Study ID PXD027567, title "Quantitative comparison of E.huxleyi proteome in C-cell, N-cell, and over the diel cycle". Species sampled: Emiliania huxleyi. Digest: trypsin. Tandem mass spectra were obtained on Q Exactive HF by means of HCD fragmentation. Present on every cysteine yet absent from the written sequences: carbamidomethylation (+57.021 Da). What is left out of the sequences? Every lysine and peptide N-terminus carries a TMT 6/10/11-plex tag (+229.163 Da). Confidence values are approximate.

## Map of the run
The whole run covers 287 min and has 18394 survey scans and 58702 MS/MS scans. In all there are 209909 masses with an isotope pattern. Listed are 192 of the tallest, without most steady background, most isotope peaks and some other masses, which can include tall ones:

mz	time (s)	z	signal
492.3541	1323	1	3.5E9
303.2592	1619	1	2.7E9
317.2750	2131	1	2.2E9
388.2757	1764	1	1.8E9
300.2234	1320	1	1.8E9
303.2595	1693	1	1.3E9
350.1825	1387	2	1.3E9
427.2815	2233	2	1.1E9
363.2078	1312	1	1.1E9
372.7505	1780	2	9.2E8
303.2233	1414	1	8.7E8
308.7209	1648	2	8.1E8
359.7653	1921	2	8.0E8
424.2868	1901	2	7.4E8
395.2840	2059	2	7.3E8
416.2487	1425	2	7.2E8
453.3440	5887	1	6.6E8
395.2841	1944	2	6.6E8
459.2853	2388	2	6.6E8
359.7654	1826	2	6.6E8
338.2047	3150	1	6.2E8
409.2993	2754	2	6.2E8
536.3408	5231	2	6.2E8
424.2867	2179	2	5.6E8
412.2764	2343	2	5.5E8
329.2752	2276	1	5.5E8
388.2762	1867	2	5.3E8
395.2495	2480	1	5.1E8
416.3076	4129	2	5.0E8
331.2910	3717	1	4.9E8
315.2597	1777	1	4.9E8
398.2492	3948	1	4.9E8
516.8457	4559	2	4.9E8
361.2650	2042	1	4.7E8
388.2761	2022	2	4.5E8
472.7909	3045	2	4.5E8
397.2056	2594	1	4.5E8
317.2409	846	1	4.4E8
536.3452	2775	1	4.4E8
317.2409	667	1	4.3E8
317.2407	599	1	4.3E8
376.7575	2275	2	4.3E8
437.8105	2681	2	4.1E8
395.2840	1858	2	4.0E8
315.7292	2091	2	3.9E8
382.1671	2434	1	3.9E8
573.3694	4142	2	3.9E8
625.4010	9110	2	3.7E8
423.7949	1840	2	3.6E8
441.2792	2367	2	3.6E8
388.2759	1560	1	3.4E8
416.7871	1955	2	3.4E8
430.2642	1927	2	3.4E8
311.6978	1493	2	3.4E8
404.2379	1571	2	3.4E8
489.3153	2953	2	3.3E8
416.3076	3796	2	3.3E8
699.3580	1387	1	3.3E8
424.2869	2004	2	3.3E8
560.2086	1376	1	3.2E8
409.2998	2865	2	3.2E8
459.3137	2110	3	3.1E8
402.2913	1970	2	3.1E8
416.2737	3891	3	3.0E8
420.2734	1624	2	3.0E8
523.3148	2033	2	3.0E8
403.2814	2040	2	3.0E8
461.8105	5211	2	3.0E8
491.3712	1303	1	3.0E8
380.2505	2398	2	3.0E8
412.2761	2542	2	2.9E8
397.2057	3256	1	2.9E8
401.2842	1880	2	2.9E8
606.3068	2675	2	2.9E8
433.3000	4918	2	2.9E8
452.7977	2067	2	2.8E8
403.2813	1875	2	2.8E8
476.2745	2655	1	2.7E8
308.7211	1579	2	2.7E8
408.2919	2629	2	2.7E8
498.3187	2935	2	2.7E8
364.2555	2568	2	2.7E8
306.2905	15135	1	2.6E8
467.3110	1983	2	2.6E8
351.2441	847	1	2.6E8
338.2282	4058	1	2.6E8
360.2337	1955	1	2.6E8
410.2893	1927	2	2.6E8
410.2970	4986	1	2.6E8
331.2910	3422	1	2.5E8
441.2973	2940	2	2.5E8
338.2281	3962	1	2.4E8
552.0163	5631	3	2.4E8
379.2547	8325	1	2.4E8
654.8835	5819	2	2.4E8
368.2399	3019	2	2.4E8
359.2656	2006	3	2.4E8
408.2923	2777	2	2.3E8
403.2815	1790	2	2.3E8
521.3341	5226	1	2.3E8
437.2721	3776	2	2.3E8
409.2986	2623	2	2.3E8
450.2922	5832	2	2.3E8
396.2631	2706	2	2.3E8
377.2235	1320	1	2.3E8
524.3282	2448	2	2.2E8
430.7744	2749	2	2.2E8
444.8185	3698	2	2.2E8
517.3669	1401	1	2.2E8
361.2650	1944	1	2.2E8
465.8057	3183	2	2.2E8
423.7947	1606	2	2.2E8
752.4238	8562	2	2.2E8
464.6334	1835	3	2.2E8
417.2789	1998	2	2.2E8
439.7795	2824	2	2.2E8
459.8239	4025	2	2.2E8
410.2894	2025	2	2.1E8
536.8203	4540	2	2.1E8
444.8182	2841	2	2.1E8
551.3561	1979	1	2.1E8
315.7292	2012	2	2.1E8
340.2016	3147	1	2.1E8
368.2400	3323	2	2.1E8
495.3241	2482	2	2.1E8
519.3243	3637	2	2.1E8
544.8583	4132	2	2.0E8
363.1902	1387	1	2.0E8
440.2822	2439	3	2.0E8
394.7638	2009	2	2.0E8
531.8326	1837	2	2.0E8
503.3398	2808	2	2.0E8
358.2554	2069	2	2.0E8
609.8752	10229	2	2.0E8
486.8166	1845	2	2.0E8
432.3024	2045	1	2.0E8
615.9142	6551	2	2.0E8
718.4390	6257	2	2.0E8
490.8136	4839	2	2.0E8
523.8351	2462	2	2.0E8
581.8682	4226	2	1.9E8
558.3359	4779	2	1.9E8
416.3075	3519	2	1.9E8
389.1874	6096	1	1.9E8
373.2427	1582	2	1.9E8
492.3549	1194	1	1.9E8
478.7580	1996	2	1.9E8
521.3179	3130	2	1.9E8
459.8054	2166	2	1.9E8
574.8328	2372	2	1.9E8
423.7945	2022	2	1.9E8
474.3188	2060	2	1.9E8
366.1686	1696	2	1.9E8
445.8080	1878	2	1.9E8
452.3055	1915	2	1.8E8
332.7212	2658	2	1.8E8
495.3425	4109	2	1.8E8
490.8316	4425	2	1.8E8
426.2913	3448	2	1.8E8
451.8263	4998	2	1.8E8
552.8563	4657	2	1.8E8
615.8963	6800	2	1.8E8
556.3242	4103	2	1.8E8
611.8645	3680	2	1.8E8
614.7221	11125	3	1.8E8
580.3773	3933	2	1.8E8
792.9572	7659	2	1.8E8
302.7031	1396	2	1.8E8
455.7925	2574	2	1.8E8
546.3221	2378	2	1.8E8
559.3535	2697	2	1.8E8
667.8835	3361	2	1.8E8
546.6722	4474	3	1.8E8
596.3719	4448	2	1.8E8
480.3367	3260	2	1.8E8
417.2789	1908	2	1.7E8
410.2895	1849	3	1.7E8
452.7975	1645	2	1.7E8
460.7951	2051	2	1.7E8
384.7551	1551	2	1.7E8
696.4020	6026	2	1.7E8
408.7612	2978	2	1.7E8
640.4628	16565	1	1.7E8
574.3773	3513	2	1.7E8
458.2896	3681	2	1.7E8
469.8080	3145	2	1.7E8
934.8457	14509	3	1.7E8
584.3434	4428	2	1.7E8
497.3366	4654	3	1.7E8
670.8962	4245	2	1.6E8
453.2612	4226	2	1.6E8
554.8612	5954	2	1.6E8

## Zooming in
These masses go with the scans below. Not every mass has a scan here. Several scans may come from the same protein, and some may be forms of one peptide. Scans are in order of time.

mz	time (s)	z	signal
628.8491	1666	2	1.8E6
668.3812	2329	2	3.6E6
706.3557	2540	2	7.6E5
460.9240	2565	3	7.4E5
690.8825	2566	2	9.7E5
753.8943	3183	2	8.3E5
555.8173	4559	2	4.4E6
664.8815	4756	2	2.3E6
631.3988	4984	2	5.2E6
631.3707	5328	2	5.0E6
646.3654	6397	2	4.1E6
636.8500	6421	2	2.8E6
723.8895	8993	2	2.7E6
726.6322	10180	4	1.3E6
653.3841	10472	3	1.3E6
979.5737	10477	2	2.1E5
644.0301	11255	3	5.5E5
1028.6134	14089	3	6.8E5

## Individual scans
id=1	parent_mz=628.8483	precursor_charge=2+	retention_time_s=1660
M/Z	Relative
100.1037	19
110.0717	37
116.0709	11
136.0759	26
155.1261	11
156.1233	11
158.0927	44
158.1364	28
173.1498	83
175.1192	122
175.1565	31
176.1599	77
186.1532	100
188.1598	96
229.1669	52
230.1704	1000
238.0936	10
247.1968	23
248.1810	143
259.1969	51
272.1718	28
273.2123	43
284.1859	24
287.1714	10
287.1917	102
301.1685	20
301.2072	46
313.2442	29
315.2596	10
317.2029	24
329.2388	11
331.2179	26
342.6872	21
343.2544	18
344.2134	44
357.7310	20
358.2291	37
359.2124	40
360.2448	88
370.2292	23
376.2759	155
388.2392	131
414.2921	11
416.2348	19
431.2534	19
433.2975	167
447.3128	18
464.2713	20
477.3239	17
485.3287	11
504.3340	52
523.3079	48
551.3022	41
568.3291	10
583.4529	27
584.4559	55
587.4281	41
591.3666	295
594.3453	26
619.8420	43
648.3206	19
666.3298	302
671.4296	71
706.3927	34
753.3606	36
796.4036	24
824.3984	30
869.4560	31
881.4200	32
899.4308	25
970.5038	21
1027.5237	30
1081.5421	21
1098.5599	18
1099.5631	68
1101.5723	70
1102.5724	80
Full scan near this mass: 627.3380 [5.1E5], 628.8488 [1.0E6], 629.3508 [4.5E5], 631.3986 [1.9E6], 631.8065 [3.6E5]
Putative peptide: GTYDSAGK
How sure: almost certain, 99%
Protein: Nicotinamide phosphoribosyltransferase (EHUX00137_LOCUS6303, A0A7S3RQU2)
Fragment assignments:
  376.28 y1
  433.30 y2
  504.33 y3
  591.37 y4
  706.39 y5
  869.46 y6
  970.50 y7
  287.19 b1
  388.24 b2
  551.30 b3
  666.33 b4
  753.36 b5
  824.40 b6
  881.42 b7
  370.23 b2-H2O
  648.32 b4-H2O
  259.20 a1
  360.24 a2
  523.31 a3
  796.40 a6
  619.84 precursor-H2O^2+
  136.08 Y immonium
  230.17 tag ion

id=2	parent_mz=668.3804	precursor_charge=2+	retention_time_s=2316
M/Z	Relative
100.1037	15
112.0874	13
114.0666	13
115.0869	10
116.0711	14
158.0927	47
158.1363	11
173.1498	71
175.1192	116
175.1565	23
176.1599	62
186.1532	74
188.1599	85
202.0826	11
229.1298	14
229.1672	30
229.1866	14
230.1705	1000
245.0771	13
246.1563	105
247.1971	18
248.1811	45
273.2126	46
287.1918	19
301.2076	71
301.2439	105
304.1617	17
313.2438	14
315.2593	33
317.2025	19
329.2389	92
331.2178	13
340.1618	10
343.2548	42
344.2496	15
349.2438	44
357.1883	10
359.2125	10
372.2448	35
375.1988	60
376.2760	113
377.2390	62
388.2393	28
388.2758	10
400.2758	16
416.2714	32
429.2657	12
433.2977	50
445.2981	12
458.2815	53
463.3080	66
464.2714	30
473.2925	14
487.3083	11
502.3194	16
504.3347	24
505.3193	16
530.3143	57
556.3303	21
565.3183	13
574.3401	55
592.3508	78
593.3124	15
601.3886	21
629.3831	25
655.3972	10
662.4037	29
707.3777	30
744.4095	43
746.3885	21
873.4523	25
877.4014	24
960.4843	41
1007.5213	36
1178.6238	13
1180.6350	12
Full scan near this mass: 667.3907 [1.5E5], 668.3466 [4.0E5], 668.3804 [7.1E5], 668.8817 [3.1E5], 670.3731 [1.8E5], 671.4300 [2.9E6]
Putative peptide: VSNVDESK
How sure: almost certain, 99%
Protein: Nicotinamide phosphoribosyltransferase (EHUX00137_LOCUS6303, A0A7S3RQU2)
Fragment assignments:
  376.28 y1
  463.31 y2
  592.35 y3
  707.38 y4
  1007.52 y7
  329.24 b1
  416.27 b2
  530.31 b3
  629.38 b4
  744.41 b5
  873.45 b6
  960.48 b7
  445.30 y2-H2O
  574.34 y3-H2O
  301.24 a1
  388.28 a2
  502.32 a3
  601.39 a4
  230.17 tag ion

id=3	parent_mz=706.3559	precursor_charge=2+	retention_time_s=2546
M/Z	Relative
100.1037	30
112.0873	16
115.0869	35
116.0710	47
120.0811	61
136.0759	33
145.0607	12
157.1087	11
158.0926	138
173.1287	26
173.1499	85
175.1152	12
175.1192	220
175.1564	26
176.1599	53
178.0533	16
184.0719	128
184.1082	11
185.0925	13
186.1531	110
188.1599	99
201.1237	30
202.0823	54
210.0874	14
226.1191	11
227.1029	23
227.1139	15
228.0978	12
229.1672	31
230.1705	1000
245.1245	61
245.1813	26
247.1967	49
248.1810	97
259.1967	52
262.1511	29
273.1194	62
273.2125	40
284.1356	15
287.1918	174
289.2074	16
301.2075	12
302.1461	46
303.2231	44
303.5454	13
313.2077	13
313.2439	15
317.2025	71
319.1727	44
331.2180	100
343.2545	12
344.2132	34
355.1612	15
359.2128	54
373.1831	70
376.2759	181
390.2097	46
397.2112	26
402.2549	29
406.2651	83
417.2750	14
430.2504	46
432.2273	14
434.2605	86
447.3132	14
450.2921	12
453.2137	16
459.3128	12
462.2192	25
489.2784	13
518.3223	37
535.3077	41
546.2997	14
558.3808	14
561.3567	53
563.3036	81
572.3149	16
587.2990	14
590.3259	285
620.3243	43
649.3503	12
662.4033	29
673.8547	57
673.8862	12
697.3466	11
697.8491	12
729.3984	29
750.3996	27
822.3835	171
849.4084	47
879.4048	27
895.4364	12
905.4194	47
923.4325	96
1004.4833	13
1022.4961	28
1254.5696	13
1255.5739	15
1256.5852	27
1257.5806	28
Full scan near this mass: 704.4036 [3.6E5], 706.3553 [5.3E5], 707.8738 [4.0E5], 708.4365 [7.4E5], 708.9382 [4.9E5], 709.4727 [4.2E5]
Putative peptide: GFEGSDTVAGSR
How sure: almost certain, 99%
Protein: Nicotinamide phosphoribosyltransferase (EHUX00137_LOCUS6303, A0A7S3RQU2)
Fragment assignments:
  175.12 y1
  262.15 y2
  319.17 y3
  390.21 y4
  489.28 y5
  590.33 y6
  849.41 y9
  287.19 b1
  434.26 b2
  563.30 b3
  620.32 b4
  822.38 b6
  923.43 b7
  1022.50 b8
  157.11 y1-H2O
  158.09 y1-NH3
  245.12 y2-NH3
  302.15 y3-NH3
  373.18 y4-NH3
  572.31 y6-H2O
  905.42 b7-H2O
  1004.48 b8-H2O
  259.20 a1
  406.27 a2
  535.31 a3
  895.44 a7
  697.35 precursor-H2O^2+
  112.09 R-NH3 immonium
  120.08 F immonium
  230.17 tag ion
  697.85 precursor-H2O^2+ 13C

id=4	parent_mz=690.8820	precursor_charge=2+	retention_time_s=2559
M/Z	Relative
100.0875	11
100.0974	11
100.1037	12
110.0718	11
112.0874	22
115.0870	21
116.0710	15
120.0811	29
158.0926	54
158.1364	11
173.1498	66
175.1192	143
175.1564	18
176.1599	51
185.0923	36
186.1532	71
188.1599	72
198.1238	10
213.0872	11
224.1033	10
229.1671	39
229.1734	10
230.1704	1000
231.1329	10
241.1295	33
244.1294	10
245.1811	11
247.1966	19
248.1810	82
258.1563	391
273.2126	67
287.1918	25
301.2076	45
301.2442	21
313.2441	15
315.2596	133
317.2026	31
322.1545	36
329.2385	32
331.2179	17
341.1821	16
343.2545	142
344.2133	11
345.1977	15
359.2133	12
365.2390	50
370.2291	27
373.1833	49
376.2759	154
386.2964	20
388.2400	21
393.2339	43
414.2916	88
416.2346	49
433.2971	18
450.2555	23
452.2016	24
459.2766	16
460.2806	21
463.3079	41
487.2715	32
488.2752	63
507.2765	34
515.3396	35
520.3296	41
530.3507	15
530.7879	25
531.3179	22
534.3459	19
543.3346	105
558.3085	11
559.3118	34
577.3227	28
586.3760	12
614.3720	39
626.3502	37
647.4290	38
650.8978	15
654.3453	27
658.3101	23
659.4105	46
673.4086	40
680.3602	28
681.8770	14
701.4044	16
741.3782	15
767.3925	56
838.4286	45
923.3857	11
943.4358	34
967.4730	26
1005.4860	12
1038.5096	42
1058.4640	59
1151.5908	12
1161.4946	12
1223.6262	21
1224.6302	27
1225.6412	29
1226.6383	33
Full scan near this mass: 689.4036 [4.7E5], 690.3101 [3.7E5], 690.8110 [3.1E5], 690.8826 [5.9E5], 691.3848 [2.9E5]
Putative peptide: LAEASCGSK
How sure: almost certain, 99%
Protein: Nicotinamide phosphoribosyltransferase (EHUX00137_LOCUS6303, A0A7S3RQU2)
Fragment assignments:
  376.28 y1
  463.31 y2
  520.33 y3
  680.36 y4
  767.39 y5
  838.43 y6
  967.47 y7
  1038.51 y8
  343.25 b1
  414.29 b2
  543.33 b3
  614.37 b4
  701.40 b5
  1005.49 b8
  315.26 a1
  386.30 a2
  515.34 a3
  586.38 a4
  673.41 a5
  681.88 precursor-H2O^2+
  230.17 tag ion

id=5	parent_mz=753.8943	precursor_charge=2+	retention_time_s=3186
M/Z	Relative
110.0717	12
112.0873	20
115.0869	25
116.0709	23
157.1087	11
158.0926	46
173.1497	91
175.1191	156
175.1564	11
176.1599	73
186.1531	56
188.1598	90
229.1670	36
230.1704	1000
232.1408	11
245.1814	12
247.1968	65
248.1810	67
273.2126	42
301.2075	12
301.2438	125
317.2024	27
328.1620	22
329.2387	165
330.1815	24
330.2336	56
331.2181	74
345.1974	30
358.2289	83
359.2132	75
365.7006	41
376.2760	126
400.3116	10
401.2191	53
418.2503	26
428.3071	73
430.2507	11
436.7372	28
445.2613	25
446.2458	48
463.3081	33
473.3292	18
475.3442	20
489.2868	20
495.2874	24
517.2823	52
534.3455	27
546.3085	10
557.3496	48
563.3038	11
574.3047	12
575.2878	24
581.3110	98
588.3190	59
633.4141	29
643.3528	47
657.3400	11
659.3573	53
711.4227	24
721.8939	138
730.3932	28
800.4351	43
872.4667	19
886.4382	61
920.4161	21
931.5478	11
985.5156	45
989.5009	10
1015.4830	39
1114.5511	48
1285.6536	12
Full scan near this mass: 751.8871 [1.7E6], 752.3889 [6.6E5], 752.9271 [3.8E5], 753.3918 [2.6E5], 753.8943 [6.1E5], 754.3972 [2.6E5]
Putative peptide: ESAAAAAAAATSER selected as M+1
How sure: highly likely, 85%
Fragment assignments:
  175.12 y1
  989.50 y11
  359.21 b1
  446.25 b2
  517.28 b3
  588.32 b4
  659.36 b5
  730.39 b6
  872.47 b8
  157.11 y1-H2O
  158.09 y1-NH3
  331.22 a1
  418.25 a2
  489.29 a3
  112.09 R-NH3 immonium
  230.17 tag ion

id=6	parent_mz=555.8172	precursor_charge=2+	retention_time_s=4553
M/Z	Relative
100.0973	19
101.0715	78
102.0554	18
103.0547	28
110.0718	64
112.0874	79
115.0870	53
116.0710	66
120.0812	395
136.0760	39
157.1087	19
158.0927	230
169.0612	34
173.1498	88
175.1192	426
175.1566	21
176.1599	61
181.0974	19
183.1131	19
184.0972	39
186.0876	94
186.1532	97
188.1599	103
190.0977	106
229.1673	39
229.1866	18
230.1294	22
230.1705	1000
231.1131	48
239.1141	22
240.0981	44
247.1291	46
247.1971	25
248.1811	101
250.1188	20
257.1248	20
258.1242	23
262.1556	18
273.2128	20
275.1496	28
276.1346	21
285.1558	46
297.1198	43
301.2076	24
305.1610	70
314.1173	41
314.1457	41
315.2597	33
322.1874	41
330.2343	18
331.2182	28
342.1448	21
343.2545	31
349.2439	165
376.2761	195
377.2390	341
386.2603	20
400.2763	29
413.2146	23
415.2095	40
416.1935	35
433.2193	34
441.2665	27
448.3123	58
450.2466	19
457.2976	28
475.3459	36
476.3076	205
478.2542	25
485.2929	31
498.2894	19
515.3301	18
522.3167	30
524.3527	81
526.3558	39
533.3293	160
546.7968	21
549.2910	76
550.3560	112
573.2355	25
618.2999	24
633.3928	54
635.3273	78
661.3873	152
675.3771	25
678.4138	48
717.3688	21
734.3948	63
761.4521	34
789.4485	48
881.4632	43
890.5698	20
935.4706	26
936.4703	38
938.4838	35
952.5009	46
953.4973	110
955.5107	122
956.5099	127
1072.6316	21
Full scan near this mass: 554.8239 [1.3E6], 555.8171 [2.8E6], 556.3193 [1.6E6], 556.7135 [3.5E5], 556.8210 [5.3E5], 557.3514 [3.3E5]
Putative peptide: FVGQQFR
How sure: highly likely, 85%
Protein: Nicotinamide phosphoribosyltransferase (EHUX00137_LOCUS6303, A0A7S3RQU2)
Fragment assignments:
  175.12 y1
  322.19 y2
  450.25 y3
  635.33 y5
  734.39 y6
  377.24 b1
  476.31 b2
  533.33 b3
  661.39 b4
  789.45 b5
  157.11 y1-H2O
  158.09 y1-NH3
  305.16 y2-NH3
  433.22 y3-NH3
  618.30 y5-NH3
  717.37 y6-NH3
  349.24 a1
  448.31 a2
  633.39 a4
  761.45 a5
  285.16 VGQ internal
  314.15 GQQ internal
  413.21 VGQQ internal
  101.07 Q immonium
  112.09 R-NH3 immonium
  120.08 F immonium
  230.17 tag ion

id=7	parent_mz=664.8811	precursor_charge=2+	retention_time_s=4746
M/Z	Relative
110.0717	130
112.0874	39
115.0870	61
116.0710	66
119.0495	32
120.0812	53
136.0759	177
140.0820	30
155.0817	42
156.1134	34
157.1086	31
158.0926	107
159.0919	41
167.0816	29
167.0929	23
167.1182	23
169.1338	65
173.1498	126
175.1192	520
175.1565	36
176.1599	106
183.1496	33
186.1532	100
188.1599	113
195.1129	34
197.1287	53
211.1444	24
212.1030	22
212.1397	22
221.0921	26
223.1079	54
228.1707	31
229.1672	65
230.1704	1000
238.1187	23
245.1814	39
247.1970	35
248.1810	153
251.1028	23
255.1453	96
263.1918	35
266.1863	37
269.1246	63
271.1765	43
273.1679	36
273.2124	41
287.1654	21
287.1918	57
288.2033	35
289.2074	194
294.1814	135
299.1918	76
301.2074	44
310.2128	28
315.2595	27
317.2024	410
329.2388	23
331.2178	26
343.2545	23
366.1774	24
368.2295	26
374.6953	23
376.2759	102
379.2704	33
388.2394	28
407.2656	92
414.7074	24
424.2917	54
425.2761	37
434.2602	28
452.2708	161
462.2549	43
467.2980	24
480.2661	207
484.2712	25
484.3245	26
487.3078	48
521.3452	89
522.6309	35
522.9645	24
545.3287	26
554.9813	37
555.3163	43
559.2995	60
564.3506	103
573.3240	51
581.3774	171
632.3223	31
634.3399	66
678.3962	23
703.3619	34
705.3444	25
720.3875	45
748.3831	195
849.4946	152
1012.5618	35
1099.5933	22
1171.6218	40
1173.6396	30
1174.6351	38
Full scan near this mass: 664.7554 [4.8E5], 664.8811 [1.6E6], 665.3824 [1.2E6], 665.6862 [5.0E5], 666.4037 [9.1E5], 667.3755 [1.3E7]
Putative peptide: SYPGNPPVLR
How sure: almost certain, 99%
Protein: Nicotinamide phosphoribosyltransferase (EHUX00137_LOCUS6303, A0A7S3RQU2)
Fragment assignments:
  175.12 y1
  288.20 y2
  484.32 y4
  581.38 y5
  849.49 y8
  1012.56 y9
  317.20 b1
  480.27 b2
  634.34 b4
  748.38 b5
  157.11 y1-H2O
  158.09 y1-NH3
  271.18 y2-NH3
  467.30 y4-NH3
  564.35 y5-NH3
  678.40 y6-NH3
  462.25 b2-H2O
  289.21 a1
  452.27 a2
  720.39 a5
  269.12 PGN internal
  294.18 PPV internal
  310.21 PVL internal
  366.18 PGNP internal
  407.27 PPVL internal
  112.09 R-NH3 immonium
  136.08 Y immonium
  230.17 tag ion

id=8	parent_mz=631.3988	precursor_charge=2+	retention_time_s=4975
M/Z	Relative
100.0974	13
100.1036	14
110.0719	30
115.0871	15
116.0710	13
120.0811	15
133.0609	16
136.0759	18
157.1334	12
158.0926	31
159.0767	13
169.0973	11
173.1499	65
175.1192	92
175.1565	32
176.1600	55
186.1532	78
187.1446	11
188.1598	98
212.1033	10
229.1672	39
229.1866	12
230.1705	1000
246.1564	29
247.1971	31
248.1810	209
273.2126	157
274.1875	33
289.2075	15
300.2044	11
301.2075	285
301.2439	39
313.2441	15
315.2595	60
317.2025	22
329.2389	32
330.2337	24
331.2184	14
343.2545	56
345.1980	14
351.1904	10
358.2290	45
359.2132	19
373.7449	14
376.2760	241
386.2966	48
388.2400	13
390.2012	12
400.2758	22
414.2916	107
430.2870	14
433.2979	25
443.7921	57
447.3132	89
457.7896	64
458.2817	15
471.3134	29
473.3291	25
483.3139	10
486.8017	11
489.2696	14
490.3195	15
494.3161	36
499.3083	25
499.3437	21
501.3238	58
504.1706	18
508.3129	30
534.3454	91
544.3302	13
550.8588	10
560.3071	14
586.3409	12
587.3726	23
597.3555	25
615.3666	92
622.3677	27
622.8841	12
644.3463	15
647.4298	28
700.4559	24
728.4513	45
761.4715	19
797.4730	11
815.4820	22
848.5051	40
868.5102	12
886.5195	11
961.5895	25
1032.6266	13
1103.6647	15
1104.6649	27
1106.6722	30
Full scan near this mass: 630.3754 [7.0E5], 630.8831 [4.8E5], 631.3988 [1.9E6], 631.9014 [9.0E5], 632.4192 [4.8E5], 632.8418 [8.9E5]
Putative peptide: ALSNLSAK
How sure: almost certain, 99%
Protein: Nicotinamide phosphoribosyltransferase (EHUX00137_LOCUS6303, A0A7S3RQU2)
Fragment assignments:
  376.28 y1
  447.31 y2
  534.35 y3
  647.43 y4
  761.47 y5
  848.51 y6
  961.59 y7
  301.21 b1
  414.29 b2
  501.32 b3
  615.37 b4
  728.45 b5
  815.48 b6
  886.52 b7
  430.29 y2-NH3
  483.31 b3-H2O
  597.36 b4-H2O
  797.47 b6-H2O
  868.51 b7-H2O
  273.21 a1
  386.30 a2
  473.33 a3
  587.37 a4
  700.46 a5
  622.88 precursor-NH3^2+
  230.17 tag ion

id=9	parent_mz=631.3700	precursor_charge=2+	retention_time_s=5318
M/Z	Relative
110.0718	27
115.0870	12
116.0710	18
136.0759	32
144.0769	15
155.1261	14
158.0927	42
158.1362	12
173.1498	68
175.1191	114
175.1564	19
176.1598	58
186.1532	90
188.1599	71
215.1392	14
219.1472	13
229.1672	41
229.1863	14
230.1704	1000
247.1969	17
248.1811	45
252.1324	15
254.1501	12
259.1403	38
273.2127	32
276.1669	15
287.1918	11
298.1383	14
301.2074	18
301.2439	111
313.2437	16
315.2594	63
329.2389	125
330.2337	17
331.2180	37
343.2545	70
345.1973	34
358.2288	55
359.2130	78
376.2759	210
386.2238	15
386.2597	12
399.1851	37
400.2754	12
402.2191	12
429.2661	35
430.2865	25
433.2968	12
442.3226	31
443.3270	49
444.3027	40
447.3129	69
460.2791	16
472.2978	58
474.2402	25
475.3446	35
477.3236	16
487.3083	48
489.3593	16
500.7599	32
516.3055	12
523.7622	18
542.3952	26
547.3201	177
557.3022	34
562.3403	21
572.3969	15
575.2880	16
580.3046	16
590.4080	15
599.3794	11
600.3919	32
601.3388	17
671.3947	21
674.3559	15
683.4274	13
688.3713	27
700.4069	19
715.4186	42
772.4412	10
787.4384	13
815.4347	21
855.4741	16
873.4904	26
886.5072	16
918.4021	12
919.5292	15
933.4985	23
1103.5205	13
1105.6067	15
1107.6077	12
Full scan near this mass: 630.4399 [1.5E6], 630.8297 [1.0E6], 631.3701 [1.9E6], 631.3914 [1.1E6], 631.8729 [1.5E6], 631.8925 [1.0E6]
Putative peptide: VTGLDGTITR
How sure: almost certain, 99%
Protein: Nicotinamide phosphoribosyltransferase (EHUX00137_LOCUS6303, A0A7S3RQU2)
Fragment assignments:
  175.12 y1
  276.17 y2
  547.32 y5
  933.50 y9
  329.24 b1
  430.29 b2
  487.31 b3
  600.39 b4
  715.42 b5
  772.44 b6
  873.49 b7
  158.09 y1-NH3
  259.14 y2-NH3
  855.47 b7-H2O
  301.24 a1
  572.40 a4
  230.17 tag ion

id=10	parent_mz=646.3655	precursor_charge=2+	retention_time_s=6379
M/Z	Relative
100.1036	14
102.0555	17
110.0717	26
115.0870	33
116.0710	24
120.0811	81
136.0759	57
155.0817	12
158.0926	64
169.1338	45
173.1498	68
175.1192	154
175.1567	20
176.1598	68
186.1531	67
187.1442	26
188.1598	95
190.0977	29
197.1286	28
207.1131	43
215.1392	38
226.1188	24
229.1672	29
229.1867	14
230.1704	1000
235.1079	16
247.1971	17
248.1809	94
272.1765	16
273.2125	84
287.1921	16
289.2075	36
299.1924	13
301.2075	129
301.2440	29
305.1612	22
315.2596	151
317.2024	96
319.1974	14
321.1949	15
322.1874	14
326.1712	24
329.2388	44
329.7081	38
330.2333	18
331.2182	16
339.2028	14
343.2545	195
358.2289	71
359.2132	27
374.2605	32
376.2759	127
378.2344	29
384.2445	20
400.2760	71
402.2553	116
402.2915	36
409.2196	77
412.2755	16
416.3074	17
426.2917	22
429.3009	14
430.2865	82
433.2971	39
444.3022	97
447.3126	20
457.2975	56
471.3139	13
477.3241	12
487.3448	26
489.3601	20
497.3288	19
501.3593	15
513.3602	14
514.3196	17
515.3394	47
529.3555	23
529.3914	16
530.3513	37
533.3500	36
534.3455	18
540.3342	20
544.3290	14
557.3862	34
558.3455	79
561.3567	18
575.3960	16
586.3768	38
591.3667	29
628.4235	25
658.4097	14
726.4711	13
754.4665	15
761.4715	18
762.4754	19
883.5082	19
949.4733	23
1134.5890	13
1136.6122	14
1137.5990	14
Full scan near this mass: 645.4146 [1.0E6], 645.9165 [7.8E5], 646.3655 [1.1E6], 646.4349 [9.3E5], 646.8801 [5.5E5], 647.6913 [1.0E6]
Putative peptide: LGGTPVESFR
How sure: almost certain, 99%
Protein: Nicotinamide phosphoribosyltransferase (EHUX00137_LOCUS6303, A0A7S3RQU2)
Fragment assignments:
  175.12 y1
  322.19 y2
  409.22 y3
  949.47 y9
  343.25 b1
  400.28 b2
  457.30 b3
  558.35 b4
  754.47 b6
  883.51 b7
  158.09 y1-NH3
  305.16 y2-NH3
  540.33 b4-H2O
  315.26 a1
  429.30 a3
  530.35 a4
  726.47 a6
  326.17 PVE internal
  102.06 E immonium
  120.08 F immonium
  230.17 tag ion

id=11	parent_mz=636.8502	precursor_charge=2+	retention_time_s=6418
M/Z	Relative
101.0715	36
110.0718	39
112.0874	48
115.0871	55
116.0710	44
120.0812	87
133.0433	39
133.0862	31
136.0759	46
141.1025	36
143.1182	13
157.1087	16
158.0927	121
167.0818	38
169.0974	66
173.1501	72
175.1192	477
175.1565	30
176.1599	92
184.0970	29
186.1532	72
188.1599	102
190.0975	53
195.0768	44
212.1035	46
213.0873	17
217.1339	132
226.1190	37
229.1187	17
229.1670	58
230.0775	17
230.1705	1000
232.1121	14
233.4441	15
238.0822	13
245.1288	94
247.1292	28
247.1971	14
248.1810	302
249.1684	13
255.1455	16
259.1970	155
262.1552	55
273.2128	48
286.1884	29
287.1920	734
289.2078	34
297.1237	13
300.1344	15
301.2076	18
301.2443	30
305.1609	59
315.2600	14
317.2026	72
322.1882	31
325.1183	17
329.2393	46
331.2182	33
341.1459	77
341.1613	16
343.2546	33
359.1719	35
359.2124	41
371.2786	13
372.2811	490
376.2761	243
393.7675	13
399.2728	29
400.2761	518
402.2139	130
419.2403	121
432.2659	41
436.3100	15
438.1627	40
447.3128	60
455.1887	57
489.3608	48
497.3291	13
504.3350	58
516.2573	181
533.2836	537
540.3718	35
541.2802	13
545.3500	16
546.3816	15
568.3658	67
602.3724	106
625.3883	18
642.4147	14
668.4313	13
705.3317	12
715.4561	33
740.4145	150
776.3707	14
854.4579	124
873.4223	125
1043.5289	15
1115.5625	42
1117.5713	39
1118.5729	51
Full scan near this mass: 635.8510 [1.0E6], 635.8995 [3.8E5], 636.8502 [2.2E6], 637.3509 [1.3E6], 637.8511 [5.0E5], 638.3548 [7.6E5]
Putative peptide: GLPAGDNPFR
How sure: almost certain, 99%
Protein: Nicotinamide phosphoribosyltransferase (EHUX00137_LOCUS6303, A0A7S3RQU2)
Fragment assignments:
  175.12 y1
  322.19 y2
  419.24 y3
  533.28 y4
  705.33 y6
  776.37 y7
  873.42 y8
  287.19 b1
  400.28 b2
  497.33 b3
  568.37 b4
  625.39 b5
  740.41 b6
  854.46 b7
  157.11 y1-H2O
  158.09 y1-NH3
  305.16 y2-NH3
  402.21 y3-NH3
  516.26 y4-NH3
  259.20 a1
  372.28 a2
  540.37 a4
  141.10 PA-CO internal
  169.10 PA internal
  212.10 NP internal
  217.13 PF-CO internal
  226.12 PAG internal
  230.08 DN internal
  245.13 PF internal
  341.15 PAGD internal
  359.17 NPF internal
  455.19 PAGDN internal
  112.09 R-NH3 immonium
  120.08 F immonium
  230.17 tag ion

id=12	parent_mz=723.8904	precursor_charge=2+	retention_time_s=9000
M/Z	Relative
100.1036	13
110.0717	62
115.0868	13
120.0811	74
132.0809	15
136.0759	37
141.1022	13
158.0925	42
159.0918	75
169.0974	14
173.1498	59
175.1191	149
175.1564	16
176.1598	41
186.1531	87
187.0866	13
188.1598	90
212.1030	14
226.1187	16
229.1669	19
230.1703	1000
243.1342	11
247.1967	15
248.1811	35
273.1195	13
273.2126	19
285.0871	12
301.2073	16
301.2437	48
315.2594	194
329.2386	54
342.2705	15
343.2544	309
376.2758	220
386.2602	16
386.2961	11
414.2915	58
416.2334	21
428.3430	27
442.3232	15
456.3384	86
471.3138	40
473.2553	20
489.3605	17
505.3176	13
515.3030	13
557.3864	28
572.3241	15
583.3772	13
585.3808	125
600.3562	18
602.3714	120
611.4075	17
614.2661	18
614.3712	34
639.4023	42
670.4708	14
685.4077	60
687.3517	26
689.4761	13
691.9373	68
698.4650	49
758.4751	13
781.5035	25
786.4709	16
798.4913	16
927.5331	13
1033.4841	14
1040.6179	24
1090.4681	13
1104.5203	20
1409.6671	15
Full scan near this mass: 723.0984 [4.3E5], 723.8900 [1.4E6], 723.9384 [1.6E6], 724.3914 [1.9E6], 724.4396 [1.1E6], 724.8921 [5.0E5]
Putative peptide: IAGPAFAGGWDR
How sure: almost certain, 99%
Protein: Nicotinamide phosphoribosyltransferase (EHUX00137_LOCUS6303, A0A7S3RQU2)
Fragment assignments:
  175.12 y1
  1033.48 y10
  1104.52 y11
  343.25 b1
  414.29 b2
  471.31 b3
  639.40 b5
  786.47 b6
  158.09 y1-NH3
  273.12 y2-NH3
  315.26 a1
  386.30 a2
  611.41 a5
  758.48 a6
  226.12 AGP internal
  120.08 F immonium
  159.09 W immonium
  230.17 tag ion

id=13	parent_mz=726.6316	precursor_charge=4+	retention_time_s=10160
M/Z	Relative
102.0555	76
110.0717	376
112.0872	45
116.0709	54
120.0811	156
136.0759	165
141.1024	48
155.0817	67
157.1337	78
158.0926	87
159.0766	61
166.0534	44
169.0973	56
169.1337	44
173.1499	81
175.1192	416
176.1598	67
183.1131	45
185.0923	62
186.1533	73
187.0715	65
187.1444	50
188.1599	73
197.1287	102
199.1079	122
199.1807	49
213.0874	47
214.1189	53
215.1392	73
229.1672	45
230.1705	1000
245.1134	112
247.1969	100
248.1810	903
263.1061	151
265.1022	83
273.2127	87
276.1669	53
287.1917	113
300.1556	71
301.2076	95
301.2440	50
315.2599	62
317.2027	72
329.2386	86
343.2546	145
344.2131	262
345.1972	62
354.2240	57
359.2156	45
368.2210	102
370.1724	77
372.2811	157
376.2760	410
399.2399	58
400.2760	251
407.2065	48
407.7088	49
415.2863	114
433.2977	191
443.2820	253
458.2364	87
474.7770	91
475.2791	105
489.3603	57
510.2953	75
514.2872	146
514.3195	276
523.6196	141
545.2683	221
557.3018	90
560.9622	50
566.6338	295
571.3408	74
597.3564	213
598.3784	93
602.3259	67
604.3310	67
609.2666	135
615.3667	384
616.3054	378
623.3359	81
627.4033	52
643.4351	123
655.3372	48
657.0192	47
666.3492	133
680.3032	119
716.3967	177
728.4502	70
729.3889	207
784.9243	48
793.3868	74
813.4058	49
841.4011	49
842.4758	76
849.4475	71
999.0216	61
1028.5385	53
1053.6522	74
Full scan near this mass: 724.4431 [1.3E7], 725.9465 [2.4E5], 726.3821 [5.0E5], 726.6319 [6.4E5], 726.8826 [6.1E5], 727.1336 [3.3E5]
Putative peptide: unknown

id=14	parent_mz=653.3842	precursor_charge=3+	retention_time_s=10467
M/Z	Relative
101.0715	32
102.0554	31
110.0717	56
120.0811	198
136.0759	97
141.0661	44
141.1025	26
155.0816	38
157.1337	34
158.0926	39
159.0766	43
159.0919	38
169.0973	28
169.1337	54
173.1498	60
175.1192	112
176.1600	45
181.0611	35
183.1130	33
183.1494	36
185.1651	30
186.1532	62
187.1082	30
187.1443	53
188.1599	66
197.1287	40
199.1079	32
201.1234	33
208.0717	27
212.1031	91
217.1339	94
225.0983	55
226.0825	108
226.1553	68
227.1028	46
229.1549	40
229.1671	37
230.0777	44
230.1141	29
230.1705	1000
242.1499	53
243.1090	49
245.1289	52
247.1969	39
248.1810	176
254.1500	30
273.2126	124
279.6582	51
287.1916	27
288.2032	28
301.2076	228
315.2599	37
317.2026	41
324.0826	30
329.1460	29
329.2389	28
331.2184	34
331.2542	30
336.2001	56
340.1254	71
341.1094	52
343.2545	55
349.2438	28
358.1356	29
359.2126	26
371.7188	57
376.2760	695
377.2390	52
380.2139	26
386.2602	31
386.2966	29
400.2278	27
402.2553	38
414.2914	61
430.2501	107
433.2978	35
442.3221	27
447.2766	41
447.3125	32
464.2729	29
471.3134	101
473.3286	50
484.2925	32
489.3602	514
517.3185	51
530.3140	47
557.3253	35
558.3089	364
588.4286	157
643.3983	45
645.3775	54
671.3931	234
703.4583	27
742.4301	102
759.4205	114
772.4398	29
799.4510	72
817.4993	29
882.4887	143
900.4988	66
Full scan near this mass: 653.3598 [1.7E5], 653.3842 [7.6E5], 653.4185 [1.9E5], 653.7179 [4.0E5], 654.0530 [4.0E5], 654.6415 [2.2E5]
Putative peptide: AEQLAGTIQNDVLK
How sure: almost certain, 99%
Protein: Putative Methylmalonyl-coenzyme A mutase (EMIHUDRAFT_120906, R1BFE7)
Fragment assignments:
  376.28 y1
  489.36 y2
  588.43 y3
  703.46 y4
  817.50 y5
  301.21 b1
  430.25 b2
  558.31 b3
  671.39 b4
  742.43 b5
  799.45 b6
  900.50 b7
  464.27 y6-H2O^2+
  882.49 b7-H2O
  273.21 a1
  402.26 a2
  530.31 a3
  643.40 a4
  212.10 AGT-H2O internal
  230.11 AGT internal
  242.15 LAG internal
  329.15 NDV internal
  358.14 QND internal
  101.07 Q immonium
  102.06 E immonium
  230.17 tag ion

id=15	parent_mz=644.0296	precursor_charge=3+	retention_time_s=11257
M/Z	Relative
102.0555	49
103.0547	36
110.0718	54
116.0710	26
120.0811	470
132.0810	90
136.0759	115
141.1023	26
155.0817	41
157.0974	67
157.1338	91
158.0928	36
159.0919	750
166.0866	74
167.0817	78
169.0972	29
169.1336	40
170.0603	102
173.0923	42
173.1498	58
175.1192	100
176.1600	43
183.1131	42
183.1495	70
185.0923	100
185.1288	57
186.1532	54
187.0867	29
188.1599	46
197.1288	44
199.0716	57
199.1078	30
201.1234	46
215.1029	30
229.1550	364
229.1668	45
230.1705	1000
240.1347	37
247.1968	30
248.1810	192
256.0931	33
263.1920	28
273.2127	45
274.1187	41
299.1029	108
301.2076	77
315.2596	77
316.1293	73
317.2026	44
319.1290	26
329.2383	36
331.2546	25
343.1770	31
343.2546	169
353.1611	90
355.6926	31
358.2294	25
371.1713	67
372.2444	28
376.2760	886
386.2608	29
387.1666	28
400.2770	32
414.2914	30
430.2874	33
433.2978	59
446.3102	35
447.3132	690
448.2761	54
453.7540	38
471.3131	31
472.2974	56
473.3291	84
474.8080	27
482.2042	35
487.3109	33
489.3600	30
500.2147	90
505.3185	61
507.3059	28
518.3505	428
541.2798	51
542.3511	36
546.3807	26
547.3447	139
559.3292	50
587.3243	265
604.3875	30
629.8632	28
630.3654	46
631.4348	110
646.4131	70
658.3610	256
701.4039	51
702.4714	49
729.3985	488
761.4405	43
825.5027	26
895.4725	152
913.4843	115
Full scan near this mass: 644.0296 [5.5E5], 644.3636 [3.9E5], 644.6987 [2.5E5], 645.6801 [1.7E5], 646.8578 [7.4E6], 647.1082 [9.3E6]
Putative peptide: LEDAAPSWEALAAK
How sure: almost certain, 99%
Protein: Glutathione dehydrogenase (GDA1, R1FJQ9)
Fragment assignments:
  376.28 y1
  447.31 y2
  518.35 y3
  631.43 y4
  702.47 y5
  343.25 b1
  472.30 b2
  587.32 b3
  658.36 b4
  729.40 b5
  913.48 b7
  430.29 y2-NH3
  895.47 b7-H2O
  315.26 a1
  559.33 a3
  630.37 a4
  701.40 a5
  141.10 AP-CO internal
  157.10 PS-CO internal
  157.13 AL-CO internal
  167.08 PS-H2O internal
  169.10 AP internal
  185.09 PS internal
  185.13 AL internal
  240.13 AAP internal
  274.12 SW internal
  316.13 WE internal
  353.16 PSW-H2O internal
  371.17 PSW internal
  387.17 WEA internal
  500.21 PSWE internal
  102.06 E immonium
  159.09 W immonium
  230.17 tag ion

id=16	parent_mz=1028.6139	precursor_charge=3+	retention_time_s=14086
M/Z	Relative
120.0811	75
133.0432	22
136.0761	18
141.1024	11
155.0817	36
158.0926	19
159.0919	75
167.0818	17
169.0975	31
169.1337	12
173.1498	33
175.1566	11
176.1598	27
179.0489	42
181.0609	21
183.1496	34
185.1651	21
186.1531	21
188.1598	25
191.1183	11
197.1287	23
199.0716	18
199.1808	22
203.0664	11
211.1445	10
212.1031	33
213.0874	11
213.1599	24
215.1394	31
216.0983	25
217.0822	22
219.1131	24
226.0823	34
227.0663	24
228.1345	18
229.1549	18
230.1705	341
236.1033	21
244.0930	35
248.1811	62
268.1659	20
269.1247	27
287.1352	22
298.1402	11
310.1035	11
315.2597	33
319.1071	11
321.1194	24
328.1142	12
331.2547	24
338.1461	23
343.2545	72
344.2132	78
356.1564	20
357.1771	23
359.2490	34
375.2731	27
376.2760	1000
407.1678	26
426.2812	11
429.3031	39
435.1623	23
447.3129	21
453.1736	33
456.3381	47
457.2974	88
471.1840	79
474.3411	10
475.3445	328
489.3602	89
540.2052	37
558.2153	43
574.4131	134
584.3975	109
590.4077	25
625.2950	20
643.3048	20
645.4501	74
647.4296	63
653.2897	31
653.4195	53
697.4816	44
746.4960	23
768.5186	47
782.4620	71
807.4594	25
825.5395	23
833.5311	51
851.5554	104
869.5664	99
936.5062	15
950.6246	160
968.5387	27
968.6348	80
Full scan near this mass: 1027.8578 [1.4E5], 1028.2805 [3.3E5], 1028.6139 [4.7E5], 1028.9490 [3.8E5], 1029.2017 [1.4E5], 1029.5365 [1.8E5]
Putative peptide: LLQLATVPGGGSDSLVLITNASTAVVK selected as M+1
How sure: almost certain, 99%
Protein: Nicotinamide phosphoribosyltransferase (EHUX00137_LOCUS6303, A0A7S3RQU2)
Fragment assignments:
  376.28 y1
  475.34 y2
  574.41 y3
  645.45 y4
  746.50 y5
  833.53 y6
  343.25 b1
  456.34 b2
  584.40 b3
  697.48 b4
  768.52 b5
  869.57 b6
  968.63 b7
  359.25 y1-NH3
  851.56 b6-H2O
  950.62 b7-H2O
  315.26 a1
  155.08 PG internal
  169.13 VP-CO internal
  185.17 LV-CO internal
  197.13 VP internal
  203.07 SD internal
  212.10 PGG internal
  213.16 LV internal
  215.14 IT internal
  216.10 TN internal
  269.12 PGGG internal
  287.14 TNA internal
  356.16 PGGGS internal
  471.18 PGGGSD internal
  230.17 tag ion

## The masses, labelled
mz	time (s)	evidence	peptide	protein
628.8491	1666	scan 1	GTYDSAGK	Nicotinamide phosphoribosyltransferase (A0A7S3RQU2)
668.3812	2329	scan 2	VSNVDESK	Nicotinamide phosphoribosyltransferase (A0A7S3RQU2)
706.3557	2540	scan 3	GFEGSDTVAGSR	Nicotinamide phosphoribosyltransferase (A0A7S3RQU2)
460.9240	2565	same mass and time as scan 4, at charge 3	LAEASCGSK	Nicotinamide phosphoribosyltransferase (A0A7S3RQU2)
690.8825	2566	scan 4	LAEASCGSK	Nicotinamide phosphoribosyltransferase (A0A7S3RQU2)
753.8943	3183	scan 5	ESAAAAAAAATSER selected as M+1	-
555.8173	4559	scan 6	FVGQQFR	Nicotinamide phosphoribosyltransferase (A0A7S3RQU2)
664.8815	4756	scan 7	SYPGNPPVLR	Nicotinamide phosphoribosyltransferase (A0A7S3RQU2)
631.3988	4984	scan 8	ALSNLSAK	Nicotinamide phosphoribosyltransferase (A0A7S3RQU2)
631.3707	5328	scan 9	VTGLDGTITR	Nicotinamide phosphoribosyltransferase (A0A7S3RQU2)
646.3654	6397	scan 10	LGGTPVESFR	Nicotinamide phosphoribosyltransferase (A0A7S3RQU2)
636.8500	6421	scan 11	GLPAGDNPFR	Nicotinamide phosphoribosyltransferase (A0A7S3RQU2)
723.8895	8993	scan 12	IAGPAFAGGWDR	Nicotinamide phosphoribosyltransferase (A0A7S3RQU2)
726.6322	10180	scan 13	not assigned	-
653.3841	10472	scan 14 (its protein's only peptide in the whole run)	AEQLAGTIQNDVLK	Putative Methylmalonyl-coenzyme A mutase (R1BFE7) (rests on one peptide)
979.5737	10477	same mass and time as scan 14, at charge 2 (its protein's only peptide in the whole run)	AEQLAGTIQNDVLK	Putative Methylmalonyl-coenzyme A mutase (R1BFE7) (rests on one peptide)
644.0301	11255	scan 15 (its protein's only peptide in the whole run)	LEDAAPSWEALAAK	GDA1 (rests on one peptide)
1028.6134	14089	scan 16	LLQLATVPGGGSDSLVLITNASTAVVK selected as M+1	Nicotinamide phosphoribosyltransferase (A0A7S3RQU2)

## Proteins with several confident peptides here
- Scans 1, 2, 3, 4, 6, 7, 8, 9, 10, 11, 12 and 16: 12 peptides of Nicotinamide phosphoribosyltransferase (EHUX00137_LOCUS6303, A0A7S3RQU2). These scans cover residues 31-57, 110-117, 197-208, 366-377, 390-399, 563-572, 574-580, 655-664, 674-681, 726-743 and 760-768 of its 851 residues.